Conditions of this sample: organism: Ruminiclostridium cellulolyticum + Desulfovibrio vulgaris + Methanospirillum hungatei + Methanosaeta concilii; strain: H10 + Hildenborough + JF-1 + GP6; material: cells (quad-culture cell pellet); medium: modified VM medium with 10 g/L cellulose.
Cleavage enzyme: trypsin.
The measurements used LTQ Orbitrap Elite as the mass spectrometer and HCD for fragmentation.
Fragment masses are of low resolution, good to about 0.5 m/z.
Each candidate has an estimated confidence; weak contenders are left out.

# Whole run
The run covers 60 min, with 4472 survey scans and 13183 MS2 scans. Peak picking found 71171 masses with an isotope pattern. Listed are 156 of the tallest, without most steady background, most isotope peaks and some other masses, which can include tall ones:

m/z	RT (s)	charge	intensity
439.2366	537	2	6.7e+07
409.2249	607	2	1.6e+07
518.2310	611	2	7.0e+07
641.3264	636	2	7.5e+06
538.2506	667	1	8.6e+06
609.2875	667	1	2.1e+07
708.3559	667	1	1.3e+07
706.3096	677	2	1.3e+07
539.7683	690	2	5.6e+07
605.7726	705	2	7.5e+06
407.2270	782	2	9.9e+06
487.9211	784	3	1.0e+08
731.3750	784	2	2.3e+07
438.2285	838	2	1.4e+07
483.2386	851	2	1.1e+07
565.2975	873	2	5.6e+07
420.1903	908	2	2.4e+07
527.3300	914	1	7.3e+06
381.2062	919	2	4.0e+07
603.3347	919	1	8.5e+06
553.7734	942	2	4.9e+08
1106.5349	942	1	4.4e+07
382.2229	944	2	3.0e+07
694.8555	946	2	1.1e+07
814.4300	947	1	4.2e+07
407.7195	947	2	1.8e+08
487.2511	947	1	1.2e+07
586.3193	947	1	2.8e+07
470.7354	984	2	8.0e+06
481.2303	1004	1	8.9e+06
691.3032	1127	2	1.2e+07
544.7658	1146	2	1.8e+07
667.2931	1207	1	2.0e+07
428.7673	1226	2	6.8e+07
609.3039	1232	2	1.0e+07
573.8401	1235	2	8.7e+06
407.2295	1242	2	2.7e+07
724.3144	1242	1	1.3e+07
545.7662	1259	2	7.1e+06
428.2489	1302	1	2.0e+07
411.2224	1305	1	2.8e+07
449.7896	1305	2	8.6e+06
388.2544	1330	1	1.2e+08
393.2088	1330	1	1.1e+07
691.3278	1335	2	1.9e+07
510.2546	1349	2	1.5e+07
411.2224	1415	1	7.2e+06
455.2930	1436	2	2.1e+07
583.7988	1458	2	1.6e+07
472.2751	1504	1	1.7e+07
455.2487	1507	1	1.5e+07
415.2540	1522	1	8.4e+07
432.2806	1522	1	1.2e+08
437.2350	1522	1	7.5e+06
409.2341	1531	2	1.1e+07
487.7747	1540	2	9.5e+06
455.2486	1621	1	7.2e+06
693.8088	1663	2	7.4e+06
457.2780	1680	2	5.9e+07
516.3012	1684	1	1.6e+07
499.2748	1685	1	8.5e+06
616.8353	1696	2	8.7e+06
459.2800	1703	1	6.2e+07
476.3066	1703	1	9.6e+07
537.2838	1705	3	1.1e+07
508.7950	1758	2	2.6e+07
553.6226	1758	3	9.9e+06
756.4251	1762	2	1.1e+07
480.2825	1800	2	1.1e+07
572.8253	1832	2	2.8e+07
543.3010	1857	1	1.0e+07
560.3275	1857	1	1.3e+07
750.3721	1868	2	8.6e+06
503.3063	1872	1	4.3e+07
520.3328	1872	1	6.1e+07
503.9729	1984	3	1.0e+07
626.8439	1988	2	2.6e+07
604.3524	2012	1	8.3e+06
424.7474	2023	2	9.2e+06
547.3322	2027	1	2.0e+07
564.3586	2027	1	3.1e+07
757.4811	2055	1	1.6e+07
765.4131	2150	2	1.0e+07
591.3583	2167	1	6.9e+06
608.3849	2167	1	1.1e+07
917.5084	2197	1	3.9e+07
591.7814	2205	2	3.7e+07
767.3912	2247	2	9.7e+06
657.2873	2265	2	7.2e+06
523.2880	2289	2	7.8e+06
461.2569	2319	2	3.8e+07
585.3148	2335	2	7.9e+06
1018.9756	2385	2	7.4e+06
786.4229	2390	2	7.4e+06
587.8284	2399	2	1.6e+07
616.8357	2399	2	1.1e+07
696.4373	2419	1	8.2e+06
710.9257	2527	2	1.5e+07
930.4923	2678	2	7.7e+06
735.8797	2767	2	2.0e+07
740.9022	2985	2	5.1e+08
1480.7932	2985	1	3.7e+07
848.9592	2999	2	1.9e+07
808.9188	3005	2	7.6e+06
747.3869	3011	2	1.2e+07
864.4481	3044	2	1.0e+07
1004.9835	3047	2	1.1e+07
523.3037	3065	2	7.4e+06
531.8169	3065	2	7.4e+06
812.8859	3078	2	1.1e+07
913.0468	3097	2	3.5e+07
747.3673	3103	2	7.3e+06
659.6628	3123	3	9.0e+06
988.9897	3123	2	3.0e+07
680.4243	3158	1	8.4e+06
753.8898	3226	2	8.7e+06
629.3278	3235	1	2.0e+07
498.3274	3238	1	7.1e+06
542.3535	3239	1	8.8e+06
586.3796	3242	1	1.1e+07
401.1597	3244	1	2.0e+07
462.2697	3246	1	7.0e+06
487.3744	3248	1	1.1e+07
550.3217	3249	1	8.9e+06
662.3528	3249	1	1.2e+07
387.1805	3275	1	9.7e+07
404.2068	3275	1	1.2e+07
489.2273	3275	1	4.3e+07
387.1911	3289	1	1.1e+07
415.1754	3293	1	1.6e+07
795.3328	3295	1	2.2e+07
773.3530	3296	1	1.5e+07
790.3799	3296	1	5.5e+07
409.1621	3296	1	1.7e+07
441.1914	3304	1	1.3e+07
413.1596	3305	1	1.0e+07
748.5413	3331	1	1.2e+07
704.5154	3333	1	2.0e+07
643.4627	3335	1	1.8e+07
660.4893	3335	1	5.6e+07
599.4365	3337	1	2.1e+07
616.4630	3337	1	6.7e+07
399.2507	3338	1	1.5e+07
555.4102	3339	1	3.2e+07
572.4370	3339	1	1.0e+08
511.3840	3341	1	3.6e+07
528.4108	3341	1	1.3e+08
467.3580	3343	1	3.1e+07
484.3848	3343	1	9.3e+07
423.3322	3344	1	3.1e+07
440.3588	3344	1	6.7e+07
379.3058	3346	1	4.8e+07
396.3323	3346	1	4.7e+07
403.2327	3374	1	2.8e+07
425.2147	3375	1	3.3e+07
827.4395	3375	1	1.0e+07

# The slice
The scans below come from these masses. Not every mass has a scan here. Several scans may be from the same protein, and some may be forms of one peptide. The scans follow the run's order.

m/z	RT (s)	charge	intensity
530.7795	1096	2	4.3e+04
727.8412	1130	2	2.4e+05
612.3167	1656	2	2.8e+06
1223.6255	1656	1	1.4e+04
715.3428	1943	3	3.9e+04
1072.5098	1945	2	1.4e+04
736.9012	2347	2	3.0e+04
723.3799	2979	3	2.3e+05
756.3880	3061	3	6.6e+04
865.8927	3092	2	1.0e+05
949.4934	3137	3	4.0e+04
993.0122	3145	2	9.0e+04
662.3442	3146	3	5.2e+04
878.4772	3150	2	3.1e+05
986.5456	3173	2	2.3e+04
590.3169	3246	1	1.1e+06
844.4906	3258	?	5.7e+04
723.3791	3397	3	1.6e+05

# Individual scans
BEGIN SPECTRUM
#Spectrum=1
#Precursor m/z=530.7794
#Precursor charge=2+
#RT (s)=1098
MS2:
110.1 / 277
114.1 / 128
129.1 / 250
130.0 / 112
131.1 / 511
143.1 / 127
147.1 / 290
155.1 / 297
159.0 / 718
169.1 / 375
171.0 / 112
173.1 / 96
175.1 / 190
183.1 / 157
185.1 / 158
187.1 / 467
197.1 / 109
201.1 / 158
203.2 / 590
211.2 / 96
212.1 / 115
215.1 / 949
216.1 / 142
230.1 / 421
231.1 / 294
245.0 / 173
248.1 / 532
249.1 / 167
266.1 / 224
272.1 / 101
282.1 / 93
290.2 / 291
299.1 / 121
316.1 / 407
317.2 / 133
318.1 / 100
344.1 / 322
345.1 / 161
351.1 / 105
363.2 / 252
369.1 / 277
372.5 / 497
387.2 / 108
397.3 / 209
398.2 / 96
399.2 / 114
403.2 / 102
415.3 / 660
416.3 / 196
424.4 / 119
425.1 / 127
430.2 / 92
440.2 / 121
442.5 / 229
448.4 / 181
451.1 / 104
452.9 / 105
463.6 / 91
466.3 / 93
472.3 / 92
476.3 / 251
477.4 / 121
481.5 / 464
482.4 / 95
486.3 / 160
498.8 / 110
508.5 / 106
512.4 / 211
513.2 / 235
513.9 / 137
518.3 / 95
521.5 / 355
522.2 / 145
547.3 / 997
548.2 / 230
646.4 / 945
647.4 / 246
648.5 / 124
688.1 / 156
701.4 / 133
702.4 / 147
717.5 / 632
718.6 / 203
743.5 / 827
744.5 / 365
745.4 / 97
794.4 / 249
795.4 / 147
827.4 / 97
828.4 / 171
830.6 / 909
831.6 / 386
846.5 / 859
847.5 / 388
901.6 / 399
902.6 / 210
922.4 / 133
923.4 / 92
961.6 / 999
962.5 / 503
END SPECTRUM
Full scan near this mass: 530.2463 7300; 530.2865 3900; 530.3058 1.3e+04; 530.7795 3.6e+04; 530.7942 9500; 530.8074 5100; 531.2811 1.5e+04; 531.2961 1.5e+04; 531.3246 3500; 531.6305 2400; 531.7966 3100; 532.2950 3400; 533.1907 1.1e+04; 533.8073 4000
Ion assignments:
| m/z | ion |
|---|---|
| 147.1 | y1 +K |
| 248.1 | y2 +T |
| 363.2 | y3 +D |
| 476.3 | y4 +L |
| 547.3 | y5 +A |
| 646.4 | y6 +V |
| 717.5 | y7 +A |
| 846.5 | y8 +E |
| 961.6 | y9 +D |
| 481.5 | y9 2+ |
| 215.1 | b2 +VD |
| 344.1 | b3 +E |
| 415.3 | b4 +A |
| 129.1 | y1-H2O |
| 197.1 | b2-H2O |
| 397.3 | b4-H2O |
| 187.1 | a2 |
| 316.1 | a3 |
| 387.2 | a4 |
| 521.5 | p-H2O 2+ |
| 416.3 | b4 M+1 |
| 548.2 | y5 M+1 |
| 647.4 | y6 M+1 |
| 718.6 | y7 M+1 |
| 847.5 | y8 M+1 |
| 962.5 | y9 M+1 |
Suggested sequence: VDEAVALDTK
P(correct): 0.99

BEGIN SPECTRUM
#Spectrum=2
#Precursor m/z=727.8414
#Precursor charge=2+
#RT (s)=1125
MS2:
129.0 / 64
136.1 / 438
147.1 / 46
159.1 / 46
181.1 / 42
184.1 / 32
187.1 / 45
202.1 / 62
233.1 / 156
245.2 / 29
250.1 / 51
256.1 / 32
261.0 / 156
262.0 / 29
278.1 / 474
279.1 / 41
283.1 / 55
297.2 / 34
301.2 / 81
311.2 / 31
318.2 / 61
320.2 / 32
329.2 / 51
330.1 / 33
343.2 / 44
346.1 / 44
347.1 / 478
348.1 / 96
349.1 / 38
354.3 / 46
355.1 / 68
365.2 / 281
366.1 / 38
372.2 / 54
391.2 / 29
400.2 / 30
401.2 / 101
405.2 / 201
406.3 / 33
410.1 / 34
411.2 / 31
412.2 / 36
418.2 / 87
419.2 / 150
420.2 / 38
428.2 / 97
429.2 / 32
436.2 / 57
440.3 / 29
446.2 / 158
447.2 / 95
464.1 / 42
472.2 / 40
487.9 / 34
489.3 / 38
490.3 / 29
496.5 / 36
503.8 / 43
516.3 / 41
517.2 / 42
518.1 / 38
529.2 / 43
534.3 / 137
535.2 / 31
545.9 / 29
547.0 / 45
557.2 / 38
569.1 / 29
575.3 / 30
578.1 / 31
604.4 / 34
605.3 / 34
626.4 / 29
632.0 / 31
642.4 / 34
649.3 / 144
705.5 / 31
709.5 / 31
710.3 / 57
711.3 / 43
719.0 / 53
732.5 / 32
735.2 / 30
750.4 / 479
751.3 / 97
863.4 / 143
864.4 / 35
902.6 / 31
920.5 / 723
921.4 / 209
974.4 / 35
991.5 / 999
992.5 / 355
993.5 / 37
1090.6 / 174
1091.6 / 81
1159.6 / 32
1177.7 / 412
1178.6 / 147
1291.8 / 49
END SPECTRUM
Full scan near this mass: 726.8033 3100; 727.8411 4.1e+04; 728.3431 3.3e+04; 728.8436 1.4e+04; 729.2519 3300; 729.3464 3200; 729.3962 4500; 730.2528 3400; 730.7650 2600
Ion assignments:
| m/z | ion |
|---|---|
| 147.1 | y1 +K |
| 318.2 | y3 +GN |
| 405.2 | y4 +S |
| 534.3 | y5 +E |
| 649.3 | y6 +D |
| 750.4 | y7 +T |
| 863.4 | y8 +I |
| 920.5 | y9 +G |
| 991.5 | y10 +A |
| 1090.6 | y11 +V |
| 1177.7 | y12 +S |
| 278.1 | b2 +YN |
| 365.2 | b3 +S |
| 705.5 | b7 |
| 301.2 | y3-NH3 |
| 516.3 | y5-H2O |
| 1159.6 | y12-H2O |
| 347.1 | b3-H2O |
| 446.2 | b4-H2O |
| 575.3 | b6-NH3 |
| 250.1 | a2 |
| 436.2 | a4 |
| 261.0 | b2-NH3 or y2 |
| 366.1 | b3 M+1 |
| 406.3 | y4 M+1 |
| 751.3 | y7 M+1 |
| 864.4 | y8 M+1 |
| 992.5 | y10 M+1 |
| 1091.6 | y11 M+1 |
| 1178.6 | y12 M+1 |
Suggested sequence: YNSVAGITDESGNK
P(correct): 0.99

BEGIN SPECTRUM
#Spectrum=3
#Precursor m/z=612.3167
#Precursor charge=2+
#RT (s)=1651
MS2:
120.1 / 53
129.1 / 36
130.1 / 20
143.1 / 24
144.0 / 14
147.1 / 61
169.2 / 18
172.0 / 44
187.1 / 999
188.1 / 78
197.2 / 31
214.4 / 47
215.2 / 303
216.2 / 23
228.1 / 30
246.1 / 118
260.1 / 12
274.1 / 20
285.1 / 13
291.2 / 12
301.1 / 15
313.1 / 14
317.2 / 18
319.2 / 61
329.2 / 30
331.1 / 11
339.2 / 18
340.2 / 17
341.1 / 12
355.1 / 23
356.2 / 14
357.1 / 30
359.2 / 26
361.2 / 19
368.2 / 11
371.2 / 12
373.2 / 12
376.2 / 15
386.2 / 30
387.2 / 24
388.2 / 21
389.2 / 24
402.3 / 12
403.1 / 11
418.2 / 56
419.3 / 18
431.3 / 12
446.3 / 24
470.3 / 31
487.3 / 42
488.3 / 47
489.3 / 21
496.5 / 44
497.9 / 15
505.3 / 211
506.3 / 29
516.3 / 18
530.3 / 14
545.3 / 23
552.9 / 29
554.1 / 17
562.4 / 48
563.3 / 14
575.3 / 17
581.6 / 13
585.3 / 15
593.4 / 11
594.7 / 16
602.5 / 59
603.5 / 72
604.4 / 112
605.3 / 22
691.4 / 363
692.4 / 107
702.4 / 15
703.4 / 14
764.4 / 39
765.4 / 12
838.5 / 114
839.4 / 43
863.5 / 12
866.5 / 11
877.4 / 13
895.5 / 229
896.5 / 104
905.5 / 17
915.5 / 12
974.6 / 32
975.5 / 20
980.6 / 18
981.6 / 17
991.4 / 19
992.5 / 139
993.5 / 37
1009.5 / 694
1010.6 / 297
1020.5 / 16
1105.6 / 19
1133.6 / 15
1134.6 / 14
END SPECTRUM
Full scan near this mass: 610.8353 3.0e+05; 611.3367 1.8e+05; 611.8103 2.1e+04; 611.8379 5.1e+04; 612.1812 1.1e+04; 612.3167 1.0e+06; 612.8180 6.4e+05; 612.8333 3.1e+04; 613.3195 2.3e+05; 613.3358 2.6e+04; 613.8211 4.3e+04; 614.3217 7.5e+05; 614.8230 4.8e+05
Ion assignments:
| m/z | ion |
|---|---|
| 147.1 | y1 +K |
| 246.1 | y2 +V |
| 418.2 | y4 +GD |
| 604.4 | y6 +VS |
| 691.4 | y7 +S |
| 838.5 | y8 +F |
| 895.5 | y9 +G |
| 1009.5 | y10 +N |
| 215.2 | b2 +TL |
| 329.2 | b3 +N |
| 386.2 | b4 +G |
| 129.1 | y1-H2O |
| 228.1 | y2-H2O |
| 487.3 | y5-H2O |
| 488.3 | y5-NH3 |
| 992.5 | y10-NH3 |
| 197.2 | b2-H2O |
| 187.1 | a2 |
| 120.1 | imm. F |
| 419.3 | y4 M+1 |
| 489.3 | y5-NH3 M+1 |
| 605.3 | y6 M+1 |
| 692.4 | y7 M+1 |
| 839.4 | y8 M+1 |
| 896.5 | y9 M+1 |
| 993.5 | y10-NH3 M+1 |
| 1010.6 | y10 M+1 |
Suggested sequence: TLNGFSVSGDVK
P(correct): 0.99

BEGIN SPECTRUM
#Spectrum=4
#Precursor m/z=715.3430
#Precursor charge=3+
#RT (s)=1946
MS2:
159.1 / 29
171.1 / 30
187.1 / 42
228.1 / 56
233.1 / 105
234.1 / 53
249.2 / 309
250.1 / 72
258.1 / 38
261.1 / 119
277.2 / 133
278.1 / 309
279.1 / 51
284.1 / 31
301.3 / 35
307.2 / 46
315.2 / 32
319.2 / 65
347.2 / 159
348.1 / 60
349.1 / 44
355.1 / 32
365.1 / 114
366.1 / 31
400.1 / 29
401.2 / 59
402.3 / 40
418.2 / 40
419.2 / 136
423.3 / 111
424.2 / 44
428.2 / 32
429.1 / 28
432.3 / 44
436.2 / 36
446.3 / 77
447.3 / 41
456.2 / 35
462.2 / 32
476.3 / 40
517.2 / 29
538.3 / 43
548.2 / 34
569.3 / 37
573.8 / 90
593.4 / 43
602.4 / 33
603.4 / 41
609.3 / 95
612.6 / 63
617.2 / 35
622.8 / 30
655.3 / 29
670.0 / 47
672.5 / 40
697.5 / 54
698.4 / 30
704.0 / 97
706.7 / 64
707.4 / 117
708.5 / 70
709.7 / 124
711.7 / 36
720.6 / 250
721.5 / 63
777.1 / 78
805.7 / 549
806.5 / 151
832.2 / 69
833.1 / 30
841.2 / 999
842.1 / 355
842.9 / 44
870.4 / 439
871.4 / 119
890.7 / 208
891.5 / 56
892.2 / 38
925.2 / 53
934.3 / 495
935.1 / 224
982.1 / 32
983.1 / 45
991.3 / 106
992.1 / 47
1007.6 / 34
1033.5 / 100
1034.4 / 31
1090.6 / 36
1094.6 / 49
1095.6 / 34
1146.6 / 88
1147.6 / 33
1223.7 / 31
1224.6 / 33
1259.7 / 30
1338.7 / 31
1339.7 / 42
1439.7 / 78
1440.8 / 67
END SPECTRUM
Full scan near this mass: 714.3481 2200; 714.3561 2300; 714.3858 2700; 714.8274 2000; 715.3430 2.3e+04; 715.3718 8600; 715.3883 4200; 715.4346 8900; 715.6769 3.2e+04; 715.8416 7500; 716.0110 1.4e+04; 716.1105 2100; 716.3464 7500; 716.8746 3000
Relative to scan 2, this peptide measures about 689.34 Da heavier. The peaks in common include scan 2's b2 and b3. Moved by the same mass: that scan's y3 to 1007.6 (y9 here), y4 to 1094.6 (y10 here), y5 to 1223.7 (y11 here), y6 to 1338.7 (y12 here), y7 to 1439.7 (y13 here).
Ion assignments:
| m/z | ion |
|---|---|
| 423.3 | y3 +FEK |
| 538.3 | y4 +D |
| 609.3 | y5 +A |
| 419.2 | y7 2+ +KV |
| 1007.6 | y9 +GN |
| 1094.6 | y10 +S |
| 1223.7 | y11 +E |
| 1338.7 | y12 +D |
| 1439.7 | y13 +T |
| 720.6 | y13 2+ |
| 805.7 | y15 2+ +GI |
| 841.2 | y16 2+ +A |
| 890.7 | y17 2+ +V |
| 934.3 | y18 2+ +S |
| 991.3 | y19 2+ +N |
| 278.1 | b2 +YN |
| 365.1 | b3 +S |
| 569.3 | b11 2+ |
| 261.1 | b2-NH3 |
| 347.2 | b3-H2O |
| 1033.5 | b10-NH3 |
| 366.1 | b3 M+1 |
| 424.2 | y3 M+1 |
| 1034.4 | b10-NH3 M+1 |
| 1095.6 | y10 M+1 |
| 1440.8 | y13 M+1 |
Suggested sequence: YNSVAGITDESGNKVADFEK
P(correct): 0.99

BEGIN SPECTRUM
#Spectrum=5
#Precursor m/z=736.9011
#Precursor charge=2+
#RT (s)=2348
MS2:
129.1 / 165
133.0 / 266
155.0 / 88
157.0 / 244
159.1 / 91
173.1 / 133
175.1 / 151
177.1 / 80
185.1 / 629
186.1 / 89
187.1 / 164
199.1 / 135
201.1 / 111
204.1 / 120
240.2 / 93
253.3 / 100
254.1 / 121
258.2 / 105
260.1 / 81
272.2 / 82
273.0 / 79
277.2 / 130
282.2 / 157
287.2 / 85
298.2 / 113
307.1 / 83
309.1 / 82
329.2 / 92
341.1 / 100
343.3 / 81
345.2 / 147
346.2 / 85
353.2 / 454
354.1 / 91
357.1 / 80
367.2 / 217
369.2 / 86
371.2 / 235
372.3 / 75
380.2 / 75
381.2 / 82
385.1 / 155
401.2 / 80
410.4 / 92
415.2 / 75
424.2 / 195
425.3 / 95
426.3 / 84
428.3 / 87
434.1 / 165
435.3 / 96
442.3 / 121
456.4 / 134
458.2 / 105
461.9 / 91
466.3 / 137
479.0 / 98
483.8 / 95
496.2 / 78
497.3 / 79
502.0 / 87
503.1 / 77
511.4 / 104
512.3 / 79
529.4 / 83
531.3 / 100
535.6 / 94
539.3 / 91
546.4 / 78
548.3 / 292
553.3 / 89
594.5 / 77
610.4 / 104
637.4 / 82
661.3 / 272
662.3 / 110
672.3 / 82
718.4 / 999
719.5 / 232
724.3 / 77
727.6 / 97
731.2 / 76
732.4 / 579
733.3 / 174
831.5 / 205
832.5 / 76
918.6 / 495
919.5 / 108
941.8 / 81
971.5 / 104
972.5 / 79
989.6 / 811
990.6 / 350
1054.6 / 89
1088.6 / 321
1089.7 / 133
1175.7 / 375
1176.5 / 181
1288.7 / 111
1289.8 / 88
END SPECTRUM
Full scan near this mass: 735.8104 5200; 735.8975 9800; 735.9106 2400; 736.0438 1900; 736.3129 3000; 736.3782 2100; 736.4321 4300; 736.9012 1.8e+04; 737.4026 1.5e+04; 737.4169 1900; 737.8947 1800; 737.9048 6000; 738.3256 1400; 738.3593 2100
Ion assignments:
| m/z | ion |
|---|---|
| 204.1 | y2 +GK |
| 434.1 | y4 +DD |
| 548.3 | y5 +N |
| 661.3 | y6 +L |
| 732.4 | y7 +A |
| 831.5 | y8 +V |
| 918.6 | y9 +S |
| 989.6 | y10 +A |
| 1088.6 | y11 +V |
| 1175.7 | y12 +S |
| 1288.7 | y13 +L |
| 185.1 | b2 +IA |
| 298.2 | b3 +L |
| 531.3 | y5-NH3 |
| 971.5 | y10-H2O |
| 466.3 | b5-H2O |
| 456.4 | a5 |
| 662.3 | y6 M+1 |
| 733.3 | y7 M+1 |
| 832.5 | y8 M+1 |
| 919.5 | y9 M+1 |
| 990.6 | y10 M+1 |
| 1089.7 | y11 M+1 |
| 1176.5 | y12 M+1 |
| 1289.8 | y13 M+1 |
Suggested sequence: IALSVASVALNDDGK
P(correct): 0.99

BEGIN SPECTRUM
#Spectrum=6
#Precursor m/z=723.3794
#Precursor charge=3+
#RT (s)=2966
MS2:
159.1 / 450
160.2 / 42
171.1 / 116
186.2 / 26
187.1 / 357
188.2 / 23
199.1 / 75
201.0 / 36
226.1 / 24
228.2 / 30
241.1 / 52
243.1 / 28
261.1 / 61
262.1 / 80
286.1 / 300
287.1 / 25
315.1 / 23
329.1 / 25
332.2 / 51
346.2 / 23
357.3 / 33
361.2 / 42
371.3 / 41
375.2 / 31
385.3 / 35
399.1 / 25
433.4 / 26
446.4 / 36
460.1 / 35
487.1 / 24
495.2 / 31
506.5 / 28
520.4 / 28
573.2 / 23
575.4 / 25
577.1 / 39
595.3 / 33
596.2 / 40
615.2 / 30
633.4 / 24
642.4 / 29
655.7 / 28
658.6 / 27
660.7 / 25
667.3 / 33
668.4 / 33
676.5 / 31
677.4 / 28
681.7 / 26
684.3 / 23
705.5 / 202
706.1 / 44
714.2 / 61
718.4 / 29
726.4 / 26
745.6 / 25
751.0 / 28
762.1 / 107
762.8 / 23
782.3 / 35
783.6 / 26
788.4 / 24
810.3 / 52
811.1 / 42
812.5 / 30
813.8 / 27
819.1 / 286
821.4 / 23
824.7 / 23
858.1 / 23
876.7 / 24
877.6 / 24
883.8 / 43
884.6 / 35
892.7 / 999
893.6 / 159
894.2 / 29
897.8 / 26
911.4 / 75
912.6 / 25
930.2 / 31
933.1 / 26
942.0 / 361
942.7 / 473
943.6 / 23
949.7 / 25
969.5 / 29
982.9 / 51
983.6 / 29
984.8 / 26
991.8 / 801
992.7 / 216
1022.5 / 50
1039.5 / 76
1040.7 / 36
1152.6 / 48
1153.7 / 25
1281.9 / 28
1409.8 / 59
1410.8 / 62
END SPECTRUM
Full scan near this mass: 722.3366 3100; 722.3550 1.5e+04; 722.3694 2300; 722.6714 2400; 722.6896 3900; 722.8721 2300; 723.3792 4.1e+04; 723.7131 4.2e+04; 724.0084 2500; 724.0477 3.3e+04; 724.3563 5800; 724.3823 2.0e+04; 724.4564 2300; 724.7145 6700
Ion assignments:
| m/z | ion |
|---|---|
| 261.1 | y2 +NK |
| 332.2 | y3 +A |
| 495.2 | y4 +Y |
| 667.3 | y6 +AT |
| 782.3 | y7 +D |
| 911.4 | y8 +E |
| 1039.5 | y9 +K |
| 1152.6 | y10 +L |
| 1409.8 | y13 +GAE |
| 705.5 | y13 2+ |
| 762.1 | y14 2+ +L |
| 819.1 | y15 2+ +N |
| 892.7 | y16 2+ +F |
| 942.0 | y17 2+ +V |
| 991.8 | y18 2+ +V |
| 187.1 | b2 +SV |
| 286.1 | b3 +V |
| 385.3 | b4 +V |
| 243.1 | y2-H2O |
| 1022.5 | y9-NH3 |
| 159.1 | a2 |
| 912.6 | y8 M+1 |
| 1040.7 | y9 M+1 |
| 1153.7 | y10 M+1 |
| 1410.8 | y13 M+1 |
Suggested sequence: SVVVFNLGAELKEDATYANK
P(correct): 0.99

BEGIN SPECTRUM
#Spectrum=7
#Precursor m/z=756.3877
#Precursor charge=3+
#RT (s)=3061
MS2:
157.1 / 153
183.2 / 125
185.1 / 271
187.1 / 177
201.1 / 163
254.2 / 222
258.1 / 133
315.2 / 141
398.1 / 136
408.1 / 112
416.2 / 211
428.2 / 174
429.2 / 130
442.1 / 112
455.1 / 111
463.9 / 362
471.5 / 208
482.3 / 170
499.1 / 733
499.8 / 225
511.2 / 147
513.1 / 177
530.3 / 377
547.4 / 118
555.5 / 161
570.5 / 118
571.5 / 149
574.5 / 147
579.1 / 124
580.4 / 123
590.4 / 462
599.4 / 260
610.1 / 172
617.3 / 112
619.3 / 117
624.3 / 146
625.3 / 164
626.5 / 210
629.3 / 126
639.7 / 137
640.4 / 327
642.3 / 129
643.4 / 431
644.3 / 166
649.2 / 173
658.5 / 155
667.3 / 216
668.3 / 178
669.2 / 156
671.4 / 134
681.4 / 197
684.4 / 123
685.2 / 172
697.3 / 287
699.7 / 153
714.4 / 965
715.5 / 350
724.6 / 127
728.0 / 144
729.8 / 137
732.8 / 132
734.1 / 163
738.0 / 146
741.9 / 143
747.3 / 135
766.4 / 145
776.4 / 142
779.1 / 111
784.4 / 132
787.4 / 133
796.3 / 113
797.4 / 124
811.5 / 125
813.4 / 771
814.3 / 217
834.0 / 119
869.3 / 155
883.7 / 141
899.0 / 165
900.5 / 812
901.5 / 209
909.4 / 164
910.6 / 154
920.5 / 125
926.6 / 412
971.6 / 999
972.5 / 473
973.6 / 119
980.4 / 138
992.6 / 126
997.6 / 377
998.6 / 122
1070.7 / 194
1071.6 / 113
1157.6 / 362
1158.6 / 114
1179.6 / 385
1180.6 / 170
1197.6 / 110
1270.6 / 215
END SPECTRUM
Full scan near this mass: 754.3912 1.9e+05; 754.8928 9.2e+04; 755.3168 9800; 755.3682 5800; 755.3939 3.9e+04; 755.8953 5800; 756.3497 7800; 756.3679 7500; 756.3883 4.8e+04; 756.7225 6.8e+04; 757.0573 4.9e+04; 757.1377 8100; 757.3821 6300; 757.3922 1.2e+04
Ion assignments:
| m/z | ion |
|---|---|
| 416.2 | y4 |
| 530.3 | y5 +N |
| 643.4 | y6 +L |
| 714.4 | y7 +A |
| 900.5 | y9 +SV |
| 971.6 | y10 +A |
| 1157.6 | y12 +SV |
| 1270.6 | y13 +L |
| 671.4 | y14 2+ +A |
| 920.5 | y19 2+ |
| 185.1 | b2 +LA |
| 428.2 | b4 +NE |
| 463.9 | b9 2+ |
| 997.6 | b10 +A |
| 1197.6 | b12 +LS |
| 599.4 | b12 2+ |
| 649.2 | b13 2+ +V |
| 684.4 | b14 2+ +A |
| 625.3 | y6-H2O |
| 697.3 | y7-NH3 |
| 482.3 | b5-NH3 |
| 667.3 | b7-H2O |
| 590.4 | b12-H2O 2+ |
| 728.0 | y15 2+ or b15 2+ |
| 813.4 | y8 or b8 |
| 926.6 | b19 2+ or b9 |
| 644.3 | y6 M+1 |
| 715.5 | y7 M+1 |
| 901.5 | y9 M+1 |
| 972.5 | y10 M+1 |
| 998.6 | b10 M+1 |
| 1158.6 | y12 M+1 |
Suggested sequence: LANEAGEQIALSVASVALNDD(-h2o)GK
P(correct): 0.50
Other possibilities: LANEAGEQIALSVASVALND(-h2o)DGK (confidence 0.40)
The site of the modification is ambiguous.

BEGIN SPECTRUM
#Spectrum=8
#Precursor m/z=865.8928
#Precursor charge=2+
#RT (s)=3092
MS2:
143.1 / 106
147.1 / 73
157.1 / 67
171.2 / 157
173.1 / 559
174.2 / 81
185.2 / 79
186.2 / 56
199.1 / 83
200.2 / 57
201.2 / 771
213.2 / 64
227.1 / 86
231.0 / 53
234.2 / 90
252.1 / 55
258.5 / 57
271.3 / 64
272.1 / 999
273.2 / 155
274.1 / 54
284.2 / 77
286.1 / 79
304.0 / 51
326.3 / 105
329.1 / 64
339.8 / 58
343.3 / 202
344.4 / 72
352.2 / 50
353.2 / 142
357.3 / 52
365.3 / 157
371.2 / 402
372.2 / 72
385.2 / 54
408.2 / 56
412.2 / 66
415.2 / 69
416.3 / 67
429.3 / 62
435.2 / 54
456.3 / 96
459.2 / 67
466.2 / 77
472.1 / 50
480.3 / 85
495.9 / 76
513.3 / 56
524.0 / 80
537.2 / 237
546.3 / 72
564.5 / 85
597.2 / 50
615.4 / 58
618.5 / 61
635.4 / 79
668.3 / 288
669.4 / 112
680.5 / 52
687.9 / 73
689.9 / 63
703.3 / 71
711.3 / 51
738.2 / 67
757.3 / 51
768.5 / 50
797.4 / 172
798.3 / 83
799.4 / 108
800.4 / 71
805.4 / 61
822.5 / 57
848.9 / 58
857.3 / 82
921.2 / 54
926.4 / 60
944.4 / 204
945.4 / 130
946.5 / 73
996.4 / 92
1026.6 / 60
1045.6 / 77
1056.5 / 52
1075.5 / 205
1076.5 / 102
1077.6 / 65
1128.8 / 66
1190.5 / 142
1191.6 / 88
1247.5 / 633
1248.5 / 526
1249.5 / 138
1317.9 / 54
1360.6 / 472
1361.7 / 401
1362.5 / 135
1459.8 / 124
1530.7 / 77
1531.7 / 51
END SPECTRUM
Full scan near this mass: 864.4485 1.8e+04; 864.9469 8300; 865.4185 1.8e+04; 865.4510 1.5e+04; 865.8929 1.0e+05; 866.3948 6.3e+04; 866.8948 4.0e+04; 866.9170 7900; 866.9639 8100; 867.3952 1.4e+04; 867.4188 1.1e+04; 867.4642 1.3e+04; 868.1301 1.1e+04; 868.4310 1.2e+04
Ion assignments:
| m/z | ion |
|---|---|
| 147.1 | y1 +K |
| 234.2 | y2 +S |
| 365.3 | y3 +M |
| 480.3 | y4 +D |
| 537.2 | y5 +G |
| 668.3 | y6 +M |
| 797.4 | y7 +E |
| 944.4 | y8 +F |
| 1075.5 | y9 +M |
| 1190.5 | y10 +D |
| 1247.5 | y11 +G |
| 1360.6 | y12 +L |
| 1459.8 | y13 +V |
| 1530.7 | y14 +A |
| 822.5 | y15 2+ +I |
| 201.2 | b2 +SI |
| 272.1 | b3 +A |
| 371.2 | b4 +V |
| 926.4 | y8-H2O |
| 353.2 | b4-H2O |
| 1045.6 | b10-H2O |
| 173.1 | a2 |
| 343.3 | a4 |
| 456.3 | a5 |
| 513.3 | a6 |
| 857.3 | p-H2O 2+ |
| 372.2 | b4 M+1 |
| 669.4 | y6 M+1 |
| 798.3 | y7 M+1 |
| 945.4 | y8 M+1 |
| 1076.5 | y9 M+1 |
| 1191.6 | y10 M+1 |
| 1248.5 | y11 M+1 |
| 1361.7 | y12 M+1 |
| 1531.7 | y14 M+1 |
Suggested sequence: SIAVLGDMFEMGDMSK
P(correct): 0.99

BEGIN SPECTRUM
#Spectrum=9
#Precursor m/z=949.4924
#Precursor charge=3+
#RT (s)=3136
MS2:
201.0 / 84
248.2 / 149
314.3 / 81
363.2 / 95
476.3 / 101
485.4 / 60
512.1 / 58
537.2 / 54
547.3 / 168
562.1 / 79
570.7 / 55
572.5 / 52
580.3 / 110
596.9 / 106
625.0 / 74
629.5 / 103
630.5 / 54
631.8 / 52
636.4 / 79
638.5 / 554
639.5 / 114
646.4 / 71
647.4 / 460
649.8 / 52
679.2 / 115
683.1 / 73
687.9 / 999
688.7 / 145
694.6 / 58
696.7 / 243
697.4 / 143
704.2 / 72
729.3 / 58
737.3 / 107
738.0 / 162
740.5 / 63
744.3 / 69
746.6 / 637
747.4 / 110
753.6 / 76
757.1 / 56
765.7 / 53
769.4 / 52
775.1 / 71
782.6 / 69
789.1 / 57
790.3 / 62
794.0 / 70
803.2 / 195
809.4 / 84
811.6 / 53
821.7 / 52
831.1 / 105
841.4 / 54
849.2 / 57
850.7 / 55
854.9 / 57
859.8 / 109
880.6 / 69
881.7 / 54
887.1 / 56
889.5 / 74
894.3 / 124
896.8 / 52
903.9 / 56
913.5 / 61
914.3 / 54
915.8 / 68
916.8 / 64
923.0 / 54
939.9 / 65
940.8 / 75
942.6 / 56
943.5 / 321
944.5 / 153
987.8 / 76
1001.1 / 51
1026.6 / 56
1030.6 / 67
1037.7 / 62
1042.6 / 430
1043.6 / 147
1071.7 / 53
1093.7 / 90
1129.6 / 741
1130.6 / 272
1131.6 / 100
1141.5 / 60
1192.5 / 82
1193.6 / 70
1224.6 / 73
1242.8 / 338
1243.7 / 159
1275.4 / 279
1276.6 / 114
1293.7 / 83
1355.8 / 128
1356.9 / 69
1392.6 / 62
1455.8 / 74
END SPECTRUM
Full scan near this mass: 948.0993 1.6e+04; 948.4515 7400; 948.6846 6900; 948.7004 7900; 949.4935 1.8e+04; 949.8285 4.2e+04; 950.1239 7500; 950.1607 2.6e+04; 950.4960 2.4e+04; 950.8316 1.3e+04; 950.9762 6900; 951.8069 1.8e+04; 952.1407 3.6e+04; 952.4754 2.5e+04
Relative to scan 1, this peptide measures about 1785.91 Da heavier. The peaks in common include scan 1's y2, y3, y4, y5 and y6.
Ion assignments:
| m/z | ion |
|---|---|
| 248.2 | y2 +TK |
| 363.2 | y3 +D |
| 476.3 | y4 +L |
| 547.3 | y5 +A |
| 646.4 | y6 +V |
| 943.5 | y9 +D(-h2o)EA |
| 1042.6 | y10 +V |
| 1129.6 | y11 +S |
| 1242.8 | y12 +L |
| 1355.8 | y13 +L |
| 580.3 | b5 |
| 1192.5 | b11 |
| 596.9 | b11 2+ |
| 1293.7 | b12 +T |
| 647.4 | b12 2+ |
| 1392.6 | b13 +V |
| 696.7 | b13 2+ |
| 746.6 | b14 2+ +V |
| 803.2 | b15 2+ +L |
| 859.8 | b16 2+ +L |
| 1001.1 | b19 2+ +SVD(-h2o) |
| 629.5 | y6-NH3 |
| 638.5 | b12-H2O 2+ |
| 687.9 | b13-H2O 2+ |
| 737.3 | a7 or b14-H2O 2+ |
| 630.5 | y6-NH3 M+1 |
| 944.5 | y9 M+1 |
| 1043.6 | y10 M+1 |
| 1130.6 | y11 M+1 |
| 1193.6 | b11 M+1 |
| 1243.7 | y12 M+1 |
| 1356.9 | y13 M+1 |
Suggested sequence: EDATYANKEAVTVVLLSVD(-h2o)EAVALDTK
P(correct): 0.60
Other possibilities: EDATYANKEAVTVVLLSVDE(-h2o)AVALDTK (confidence 0.25)
The site of the modification is ambiguous.

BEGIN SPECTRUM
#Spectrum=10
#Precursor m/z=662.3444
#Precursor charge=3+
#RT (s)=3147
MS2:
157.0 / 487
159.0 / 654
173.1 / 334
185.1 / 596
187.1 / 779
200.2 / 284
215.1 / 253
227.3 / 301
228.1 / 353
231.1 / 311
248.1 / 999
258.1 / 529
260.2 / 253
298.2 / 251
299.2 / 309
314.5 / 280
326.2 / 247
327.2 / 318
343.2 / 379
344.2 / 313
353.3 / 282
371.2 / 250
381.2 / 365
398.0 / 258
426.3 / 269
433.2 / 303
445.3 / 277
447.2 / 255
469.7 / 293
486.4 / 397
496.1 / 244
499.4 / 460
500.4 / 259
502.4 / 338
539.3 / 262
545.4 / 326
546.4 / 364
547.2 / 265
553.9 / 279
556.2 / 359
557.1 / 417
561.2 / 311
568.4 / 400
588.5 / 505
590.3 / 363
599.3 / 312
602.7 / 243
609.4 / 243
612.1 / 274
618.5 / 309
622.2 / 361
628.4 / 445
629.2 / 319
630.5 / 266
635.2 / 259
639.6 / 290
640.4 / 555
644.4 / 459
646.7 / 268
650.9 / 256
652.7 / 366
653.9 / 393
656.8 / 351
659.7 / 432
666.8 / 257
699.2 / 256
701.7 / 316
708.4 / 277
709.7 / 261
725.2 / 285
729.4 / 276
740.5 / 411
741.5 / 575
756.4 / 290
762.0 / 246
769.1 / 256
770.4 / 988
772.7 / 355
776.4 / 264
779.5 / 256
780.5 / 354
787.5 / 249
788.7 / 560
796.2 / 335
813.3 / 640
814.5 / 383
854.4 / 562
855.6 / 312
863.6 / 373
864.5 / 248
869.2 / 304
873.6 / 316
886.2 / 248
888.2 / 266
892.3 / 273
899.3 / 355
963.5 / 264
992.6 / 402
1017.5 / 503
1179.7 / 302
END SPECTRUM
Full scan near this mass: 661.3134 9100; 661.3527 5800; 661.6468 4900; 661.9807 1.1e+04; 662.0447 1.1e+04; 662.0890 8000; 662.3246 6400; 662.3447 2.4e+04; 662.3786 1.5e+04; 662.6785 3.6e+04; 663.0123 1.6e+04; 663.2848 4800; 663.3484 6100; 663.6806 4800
Ion assignments:
| m/z | ion |
|---|---|
| 248.1 | y2 +ND |
| 618.5 | y6 |
| 185.1 | b2 +LA |
| 299.2 | b3 +N |
| 556.2 | b6 +EAG |
| 599.3 | b12 2+ |
| 539.3 | b6-NH3 |
| 157.0 | a2 |
| 499.4 | b10 2+ or b5 |
| 813.3 | b17 2+ or b8 |
Suggested sequence: LANEAGEQIALSVASVALND
P(correct): 0.85

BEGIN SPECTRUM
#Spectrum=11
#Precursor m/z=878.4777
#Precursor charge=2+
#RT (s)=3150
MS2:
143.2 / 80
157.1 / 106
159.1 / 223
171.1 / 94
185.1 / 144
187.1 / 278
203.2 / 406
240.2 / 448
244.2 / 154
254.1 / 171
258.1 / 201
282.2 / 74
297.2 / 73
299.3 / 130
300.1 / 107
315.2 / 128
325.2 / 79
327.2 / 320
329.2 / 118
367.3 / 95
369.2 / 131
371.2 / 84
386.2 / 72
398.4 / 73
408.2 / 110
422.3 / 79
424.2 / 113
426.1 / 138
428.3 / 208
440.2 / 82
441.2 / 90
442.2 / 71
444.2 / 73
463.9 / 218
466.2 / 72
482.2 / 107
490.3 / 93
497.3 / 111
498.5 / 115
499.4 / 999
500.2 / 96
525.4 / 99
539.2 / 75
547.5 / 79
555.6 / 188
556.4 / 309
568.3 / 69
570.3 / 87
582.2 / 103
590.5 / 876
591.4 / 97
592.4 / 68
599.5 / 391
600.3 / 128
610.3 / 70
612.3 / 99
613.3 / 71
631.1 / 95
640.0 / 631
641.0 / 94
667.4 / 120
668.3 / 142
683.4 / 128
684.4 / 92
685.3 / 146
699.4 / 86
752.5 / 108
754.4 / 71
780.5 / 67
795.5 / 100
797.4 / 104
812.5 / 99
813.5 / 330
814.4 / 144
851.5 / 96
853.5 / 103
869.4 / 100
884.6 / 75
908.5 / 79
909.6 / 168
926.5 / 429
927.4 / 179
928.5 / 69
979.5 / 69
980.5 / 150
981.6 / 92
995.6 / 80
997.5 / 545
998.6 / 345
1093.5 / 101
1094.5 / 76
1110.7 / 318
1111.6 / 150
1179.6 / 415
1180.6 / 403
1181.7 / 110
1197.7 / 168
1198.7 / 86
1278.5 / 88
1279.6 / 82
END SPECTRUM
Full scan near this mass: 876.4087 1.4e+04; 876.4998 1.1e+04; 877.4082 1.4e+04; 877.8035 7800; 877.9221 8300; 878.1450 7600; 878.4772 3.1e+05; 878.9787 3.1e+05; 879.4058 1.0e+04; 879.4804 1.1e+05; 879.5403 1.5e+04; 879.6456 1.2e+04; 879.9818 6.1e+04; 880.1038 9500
Relative to scan 10, this peptide measures about 229.07 Da lighter. Shared peaks include scan 10's b2, b3 and b6.
Ion assignments:
| m/z | ion |
|---|---|
| 203.2 | y2 +AL |
| 185.1 | b2 +LA |
| 299.3 | b3 +N |
| 428.3 | b4 +E |
| 499.4 | b5 +A |
| 556.4 | b6 +G |
| 685.3 | b7 +E |
| 813.5 | b8 +Q |
| 926.5 | b9 +I |
| 997.5 | b10 +A |
| 1110.7 | b11 +L |
| 1197.7 | b12 +S |
| 371.2 | y4-H2O |
| 812.5 | y9-H2O |
| 282.2 | b3-NH3 |
| 482.2 | b5-NH3 |
| 539.2 | b6-NH3 |
| 667.4 | b7-H2O |
| 668.3 | b7-NH3 |
| 795.5 | b8-H2O |
| 908.5 | b9-H2O |
| 979.5 | b10-H2O |
| 980.5 | b10-NH3 |
| 1179.6 | b12-H2O |
| 157.1 | a2 |
| 869.4 | p-H2O 2+ |
| 500.2 | b5 M+1 |
| 814.4 | b8 M+1 |
| 927.4 | b9 M+1 |
| 981.6 | b10-NH3 M+1 |
| 998.6 | b10 M+1 |
| 1111.6 | b11 M+1 |
| 1198.7 | b12 M+1 |
Suggested sequence: LANEAGEQIALSVASVAL
P(correct): 0.99

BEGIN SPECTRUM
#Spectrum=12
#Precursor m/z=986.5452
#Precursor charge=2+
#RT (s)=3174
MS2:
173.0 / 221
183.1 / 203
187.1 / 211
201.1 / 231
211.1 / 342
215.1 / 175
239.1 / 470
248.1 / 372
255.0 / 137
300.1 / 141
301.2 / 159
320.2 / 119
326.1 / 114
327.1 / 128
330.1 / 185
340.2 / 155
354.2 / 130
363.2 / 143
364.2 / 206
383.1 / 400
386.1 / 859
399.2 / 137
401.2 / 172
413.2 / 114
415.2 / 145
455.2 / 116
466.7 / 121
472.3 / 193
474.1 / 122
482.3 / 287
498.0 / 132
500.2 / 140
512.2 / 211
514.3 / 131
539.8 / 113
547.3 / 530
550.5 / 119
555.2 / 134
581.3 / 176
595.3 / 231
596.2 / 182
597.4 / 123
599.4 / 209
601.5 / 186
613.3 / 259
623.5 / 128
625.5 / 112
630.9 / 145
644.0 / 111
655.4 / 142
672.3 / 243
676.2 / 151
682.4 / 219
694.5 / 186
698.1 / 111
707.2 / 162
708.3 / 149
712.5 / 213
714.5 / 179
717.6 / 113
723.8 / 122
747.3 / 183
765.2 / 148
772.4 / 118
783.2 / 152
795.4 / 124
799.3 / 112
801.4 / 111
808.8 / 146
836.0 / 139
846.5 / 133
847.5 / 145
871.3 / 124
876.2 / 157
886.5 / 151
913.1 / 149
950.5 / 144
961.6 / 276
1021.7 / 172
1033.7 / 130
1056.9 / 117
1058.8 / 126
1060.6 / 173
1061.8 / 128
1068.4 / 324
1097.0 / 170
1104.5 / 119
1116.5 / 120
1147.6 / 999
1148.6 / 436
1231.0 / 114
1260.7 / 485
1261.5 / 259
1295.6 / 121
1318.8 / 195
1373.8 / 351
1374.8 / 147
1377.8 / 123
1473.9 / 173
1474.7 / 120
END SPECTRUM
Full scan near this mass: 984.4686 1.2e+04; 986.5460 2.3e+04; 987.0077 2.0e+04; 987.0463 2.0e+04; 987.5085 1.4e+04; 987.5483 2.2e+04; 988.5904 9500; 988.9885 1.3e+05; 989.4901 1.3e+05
Relative to scan 1, this peptide measures about 911.53 Da heavier. Recurring here: that scan's y2, y3, y5, y8 and y9.
Ion assignments:
| m/z | ion |
|---|---|
| 248.1 | y2 +TK |
| 363.2 | y3 +D |
| 547.3 | y5 +AL |
| 846.5 | y8 +EAV |
| 961.6 | y9 +D |
| 1060.6 | y10 +V |
| 1147.6 | y11 +S |
| 1260.7 | y12 +L |
| 630.9 | y12 2+ |
| 1373.8 | y13 +L |
| 886.5 | y17 2+ |
| 201.1 | b2 +EA |
| 300.1 | b3 +V |
| 401.2 | b4 +T |
| 500.2 | b5 +V |
| 599.4 | b6 +V |
| 712.5 | b7 +L |
| 183.1 | b2-H2O |
| 383.1 | b4-H2O |
| 482.3 | b5-H2O |
| 581.3 | b6-H2O |
| 694.5 | b7-H2O |
| 173.0 | a2 |
| 472.3 | a5 |
| 1061.8 | y10 M+1 |
| 1148.6 | y11 M+1 |
| 1261.5 | y12 M+1 |
| 1374.8 | y13 M+1 |
Suggested sequence: EAVTVVLLSVDEAVALDTK
P(correct): 0.99

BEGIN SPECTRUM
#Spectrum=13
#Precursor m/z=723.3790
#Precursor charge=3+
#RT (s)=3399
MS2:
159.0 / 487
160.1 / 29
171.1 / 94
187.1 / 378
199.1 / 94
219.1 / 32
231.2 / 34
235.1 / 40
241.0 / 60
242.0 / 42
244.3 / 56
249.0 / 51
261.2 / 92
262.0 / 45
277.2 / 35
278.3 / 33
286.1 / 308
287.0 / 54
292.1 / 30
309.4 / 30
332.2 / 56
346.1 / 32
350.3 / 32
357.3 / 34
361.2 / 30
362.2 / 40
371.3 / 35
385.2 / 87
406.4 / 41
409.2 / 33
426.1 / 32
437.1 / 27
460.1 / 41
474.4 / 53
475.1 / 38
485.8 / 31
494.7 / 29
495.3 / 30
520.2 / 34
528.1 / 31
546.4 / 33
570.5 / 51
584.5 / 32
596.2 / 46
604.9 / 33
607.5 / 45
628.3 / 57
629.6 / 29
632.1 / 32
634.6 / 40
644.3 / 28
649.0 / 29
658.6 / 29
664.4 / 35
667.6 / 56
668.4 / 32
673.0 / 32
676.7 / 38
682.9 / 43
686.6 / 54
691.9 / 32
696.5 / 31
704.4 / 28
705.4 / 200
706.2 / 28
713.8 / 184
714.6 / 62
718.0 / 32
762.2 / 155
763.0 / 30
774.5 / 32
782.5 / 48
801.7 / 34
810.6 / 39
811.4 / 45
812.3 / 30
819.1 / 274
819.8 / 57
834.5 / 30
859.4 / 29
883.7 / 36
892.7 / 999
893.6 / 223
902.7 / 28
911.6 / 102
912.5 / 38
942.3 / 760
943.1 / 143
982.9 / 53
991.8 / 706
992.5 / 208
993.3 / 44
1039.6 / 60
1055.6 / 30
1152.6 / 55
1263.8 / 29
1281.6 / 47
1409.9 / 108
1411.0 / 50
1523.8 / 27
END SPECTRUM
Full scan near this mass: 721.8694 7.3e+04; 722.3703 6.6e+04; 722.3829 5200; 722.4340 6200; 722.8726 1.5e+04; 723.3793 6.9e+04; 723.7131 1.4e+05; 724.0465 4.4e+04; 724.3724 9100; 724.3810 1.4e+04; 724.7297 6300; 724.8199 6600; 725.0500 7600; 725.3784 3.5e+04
The same precursor as scan 6, but 7 min later. Shared peaks include that scan's y10, y13, y13 2+, y14 2+, y15 2+, y16 2+, y17 2+ and y18 2+.
Ion assignments:
| m/z | ion |
|---|---|
| 261.2 | y2 +NK |
| 332.2 | y3 +A |
| 495.3 | y4 +Y |
| 782.5 | y7 +DAT |
| 1039.6 | y9 +KE |
| 1152.6 | y10 +L |
| 1281.6 | y11 +E |
| 1409.9 | y13 +GA |
| 705.4 | y13 2+ |
| 762.2 | y14 2+ +L |
| 819.1 | y15 2+ +N |
| 892.7 | y16 2+ +F |
| 942.3 | y17 2+ +V |
| 991.8 | y18 2+ +V |
| 187.1 | b2 +SV |
| 286.1 | b3 +V |
| 385.2 | b4 +V |
| 159.0 | a2 |
| 1411.0 | y13 M+1 |
Suggested sequence: SVVVFNLGAELKEDATYANK
P(correct): 0.99

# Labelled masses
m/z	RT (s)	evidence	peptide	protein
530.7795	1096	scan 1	VDEAVALDTK	SLH domain-containing protein (B8I1Q1)
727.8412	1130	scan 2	YNSVAGITDESGNK	SLH domain-containing protein (B8I1Q1)
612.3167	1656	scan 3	TLNGFSVSGDVK	SLH domain-containing protein (B8I1Q1)
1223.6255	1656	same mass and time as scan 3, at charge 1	TLNGFSVSGDVK	SLH domain-containing protein (B8I1Q1)
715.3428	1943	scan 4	YNSVAGITDESGNKVADFEK	SLH domain-containing protein (B8I1Q1)
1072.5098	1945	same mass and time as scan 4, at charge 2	YNSVAGITDESGNKVADFEK	SLH domain-containing protein (B8I1Q1)
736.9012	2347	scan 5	IALSVASVALNDDGK	SLH domain-containing protein (B8I1Q1)
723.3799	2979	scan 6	SVVVFNLGAELKEDATYANK	SLH domain-containing protein (B8I1Q1)
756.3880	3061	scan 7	LANEAGEQIALSVASVALNDD(-h2o)GK (site uncertain)	SLH domain-containing protein (B8I1Q1)
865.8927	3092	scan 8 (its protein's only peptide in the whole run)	SIAVLGDMFEMGDMSK	murF (rests on one peptide)
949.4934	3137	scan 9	EDATYANKEAVTVVLLSVD(-h2o)EAVALDTK (site uncertain)	SLH domain-containing protein (B8I1Q1)
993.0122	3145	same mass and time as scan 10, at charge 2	LANEAGEQIALSVASVALND	SLH domain-containing protein (B8I1Q1)
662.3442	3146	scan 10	LANEAGEQIALSVASVALND	SLH domain-containing protein (B8I1Q1)
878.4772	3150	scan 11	LANEAGEQIALSVASVAL	SLH domain-containing protein (B8I1Q1)
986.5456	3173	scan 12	EAVTVVLLSVDEAVALDTK	SLH domain-containing protein (B8I1Q1)
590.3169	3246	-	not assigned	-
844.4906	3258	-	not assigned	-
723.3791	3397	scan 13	SVVVFNLGAELKEDATYANK	SLH domain-containing protein (B8I1Q1)

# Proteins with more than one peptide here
- Scans 1, 2, 3, 4, 5, 6, 7, 9, 10, 11, 12 and 13: 11 peptides of SLH domain-containing protein (Ccel_3398, B8I1Q1). These scans cover residues 800-861, 911-922 and 951-970 of its 974 residues.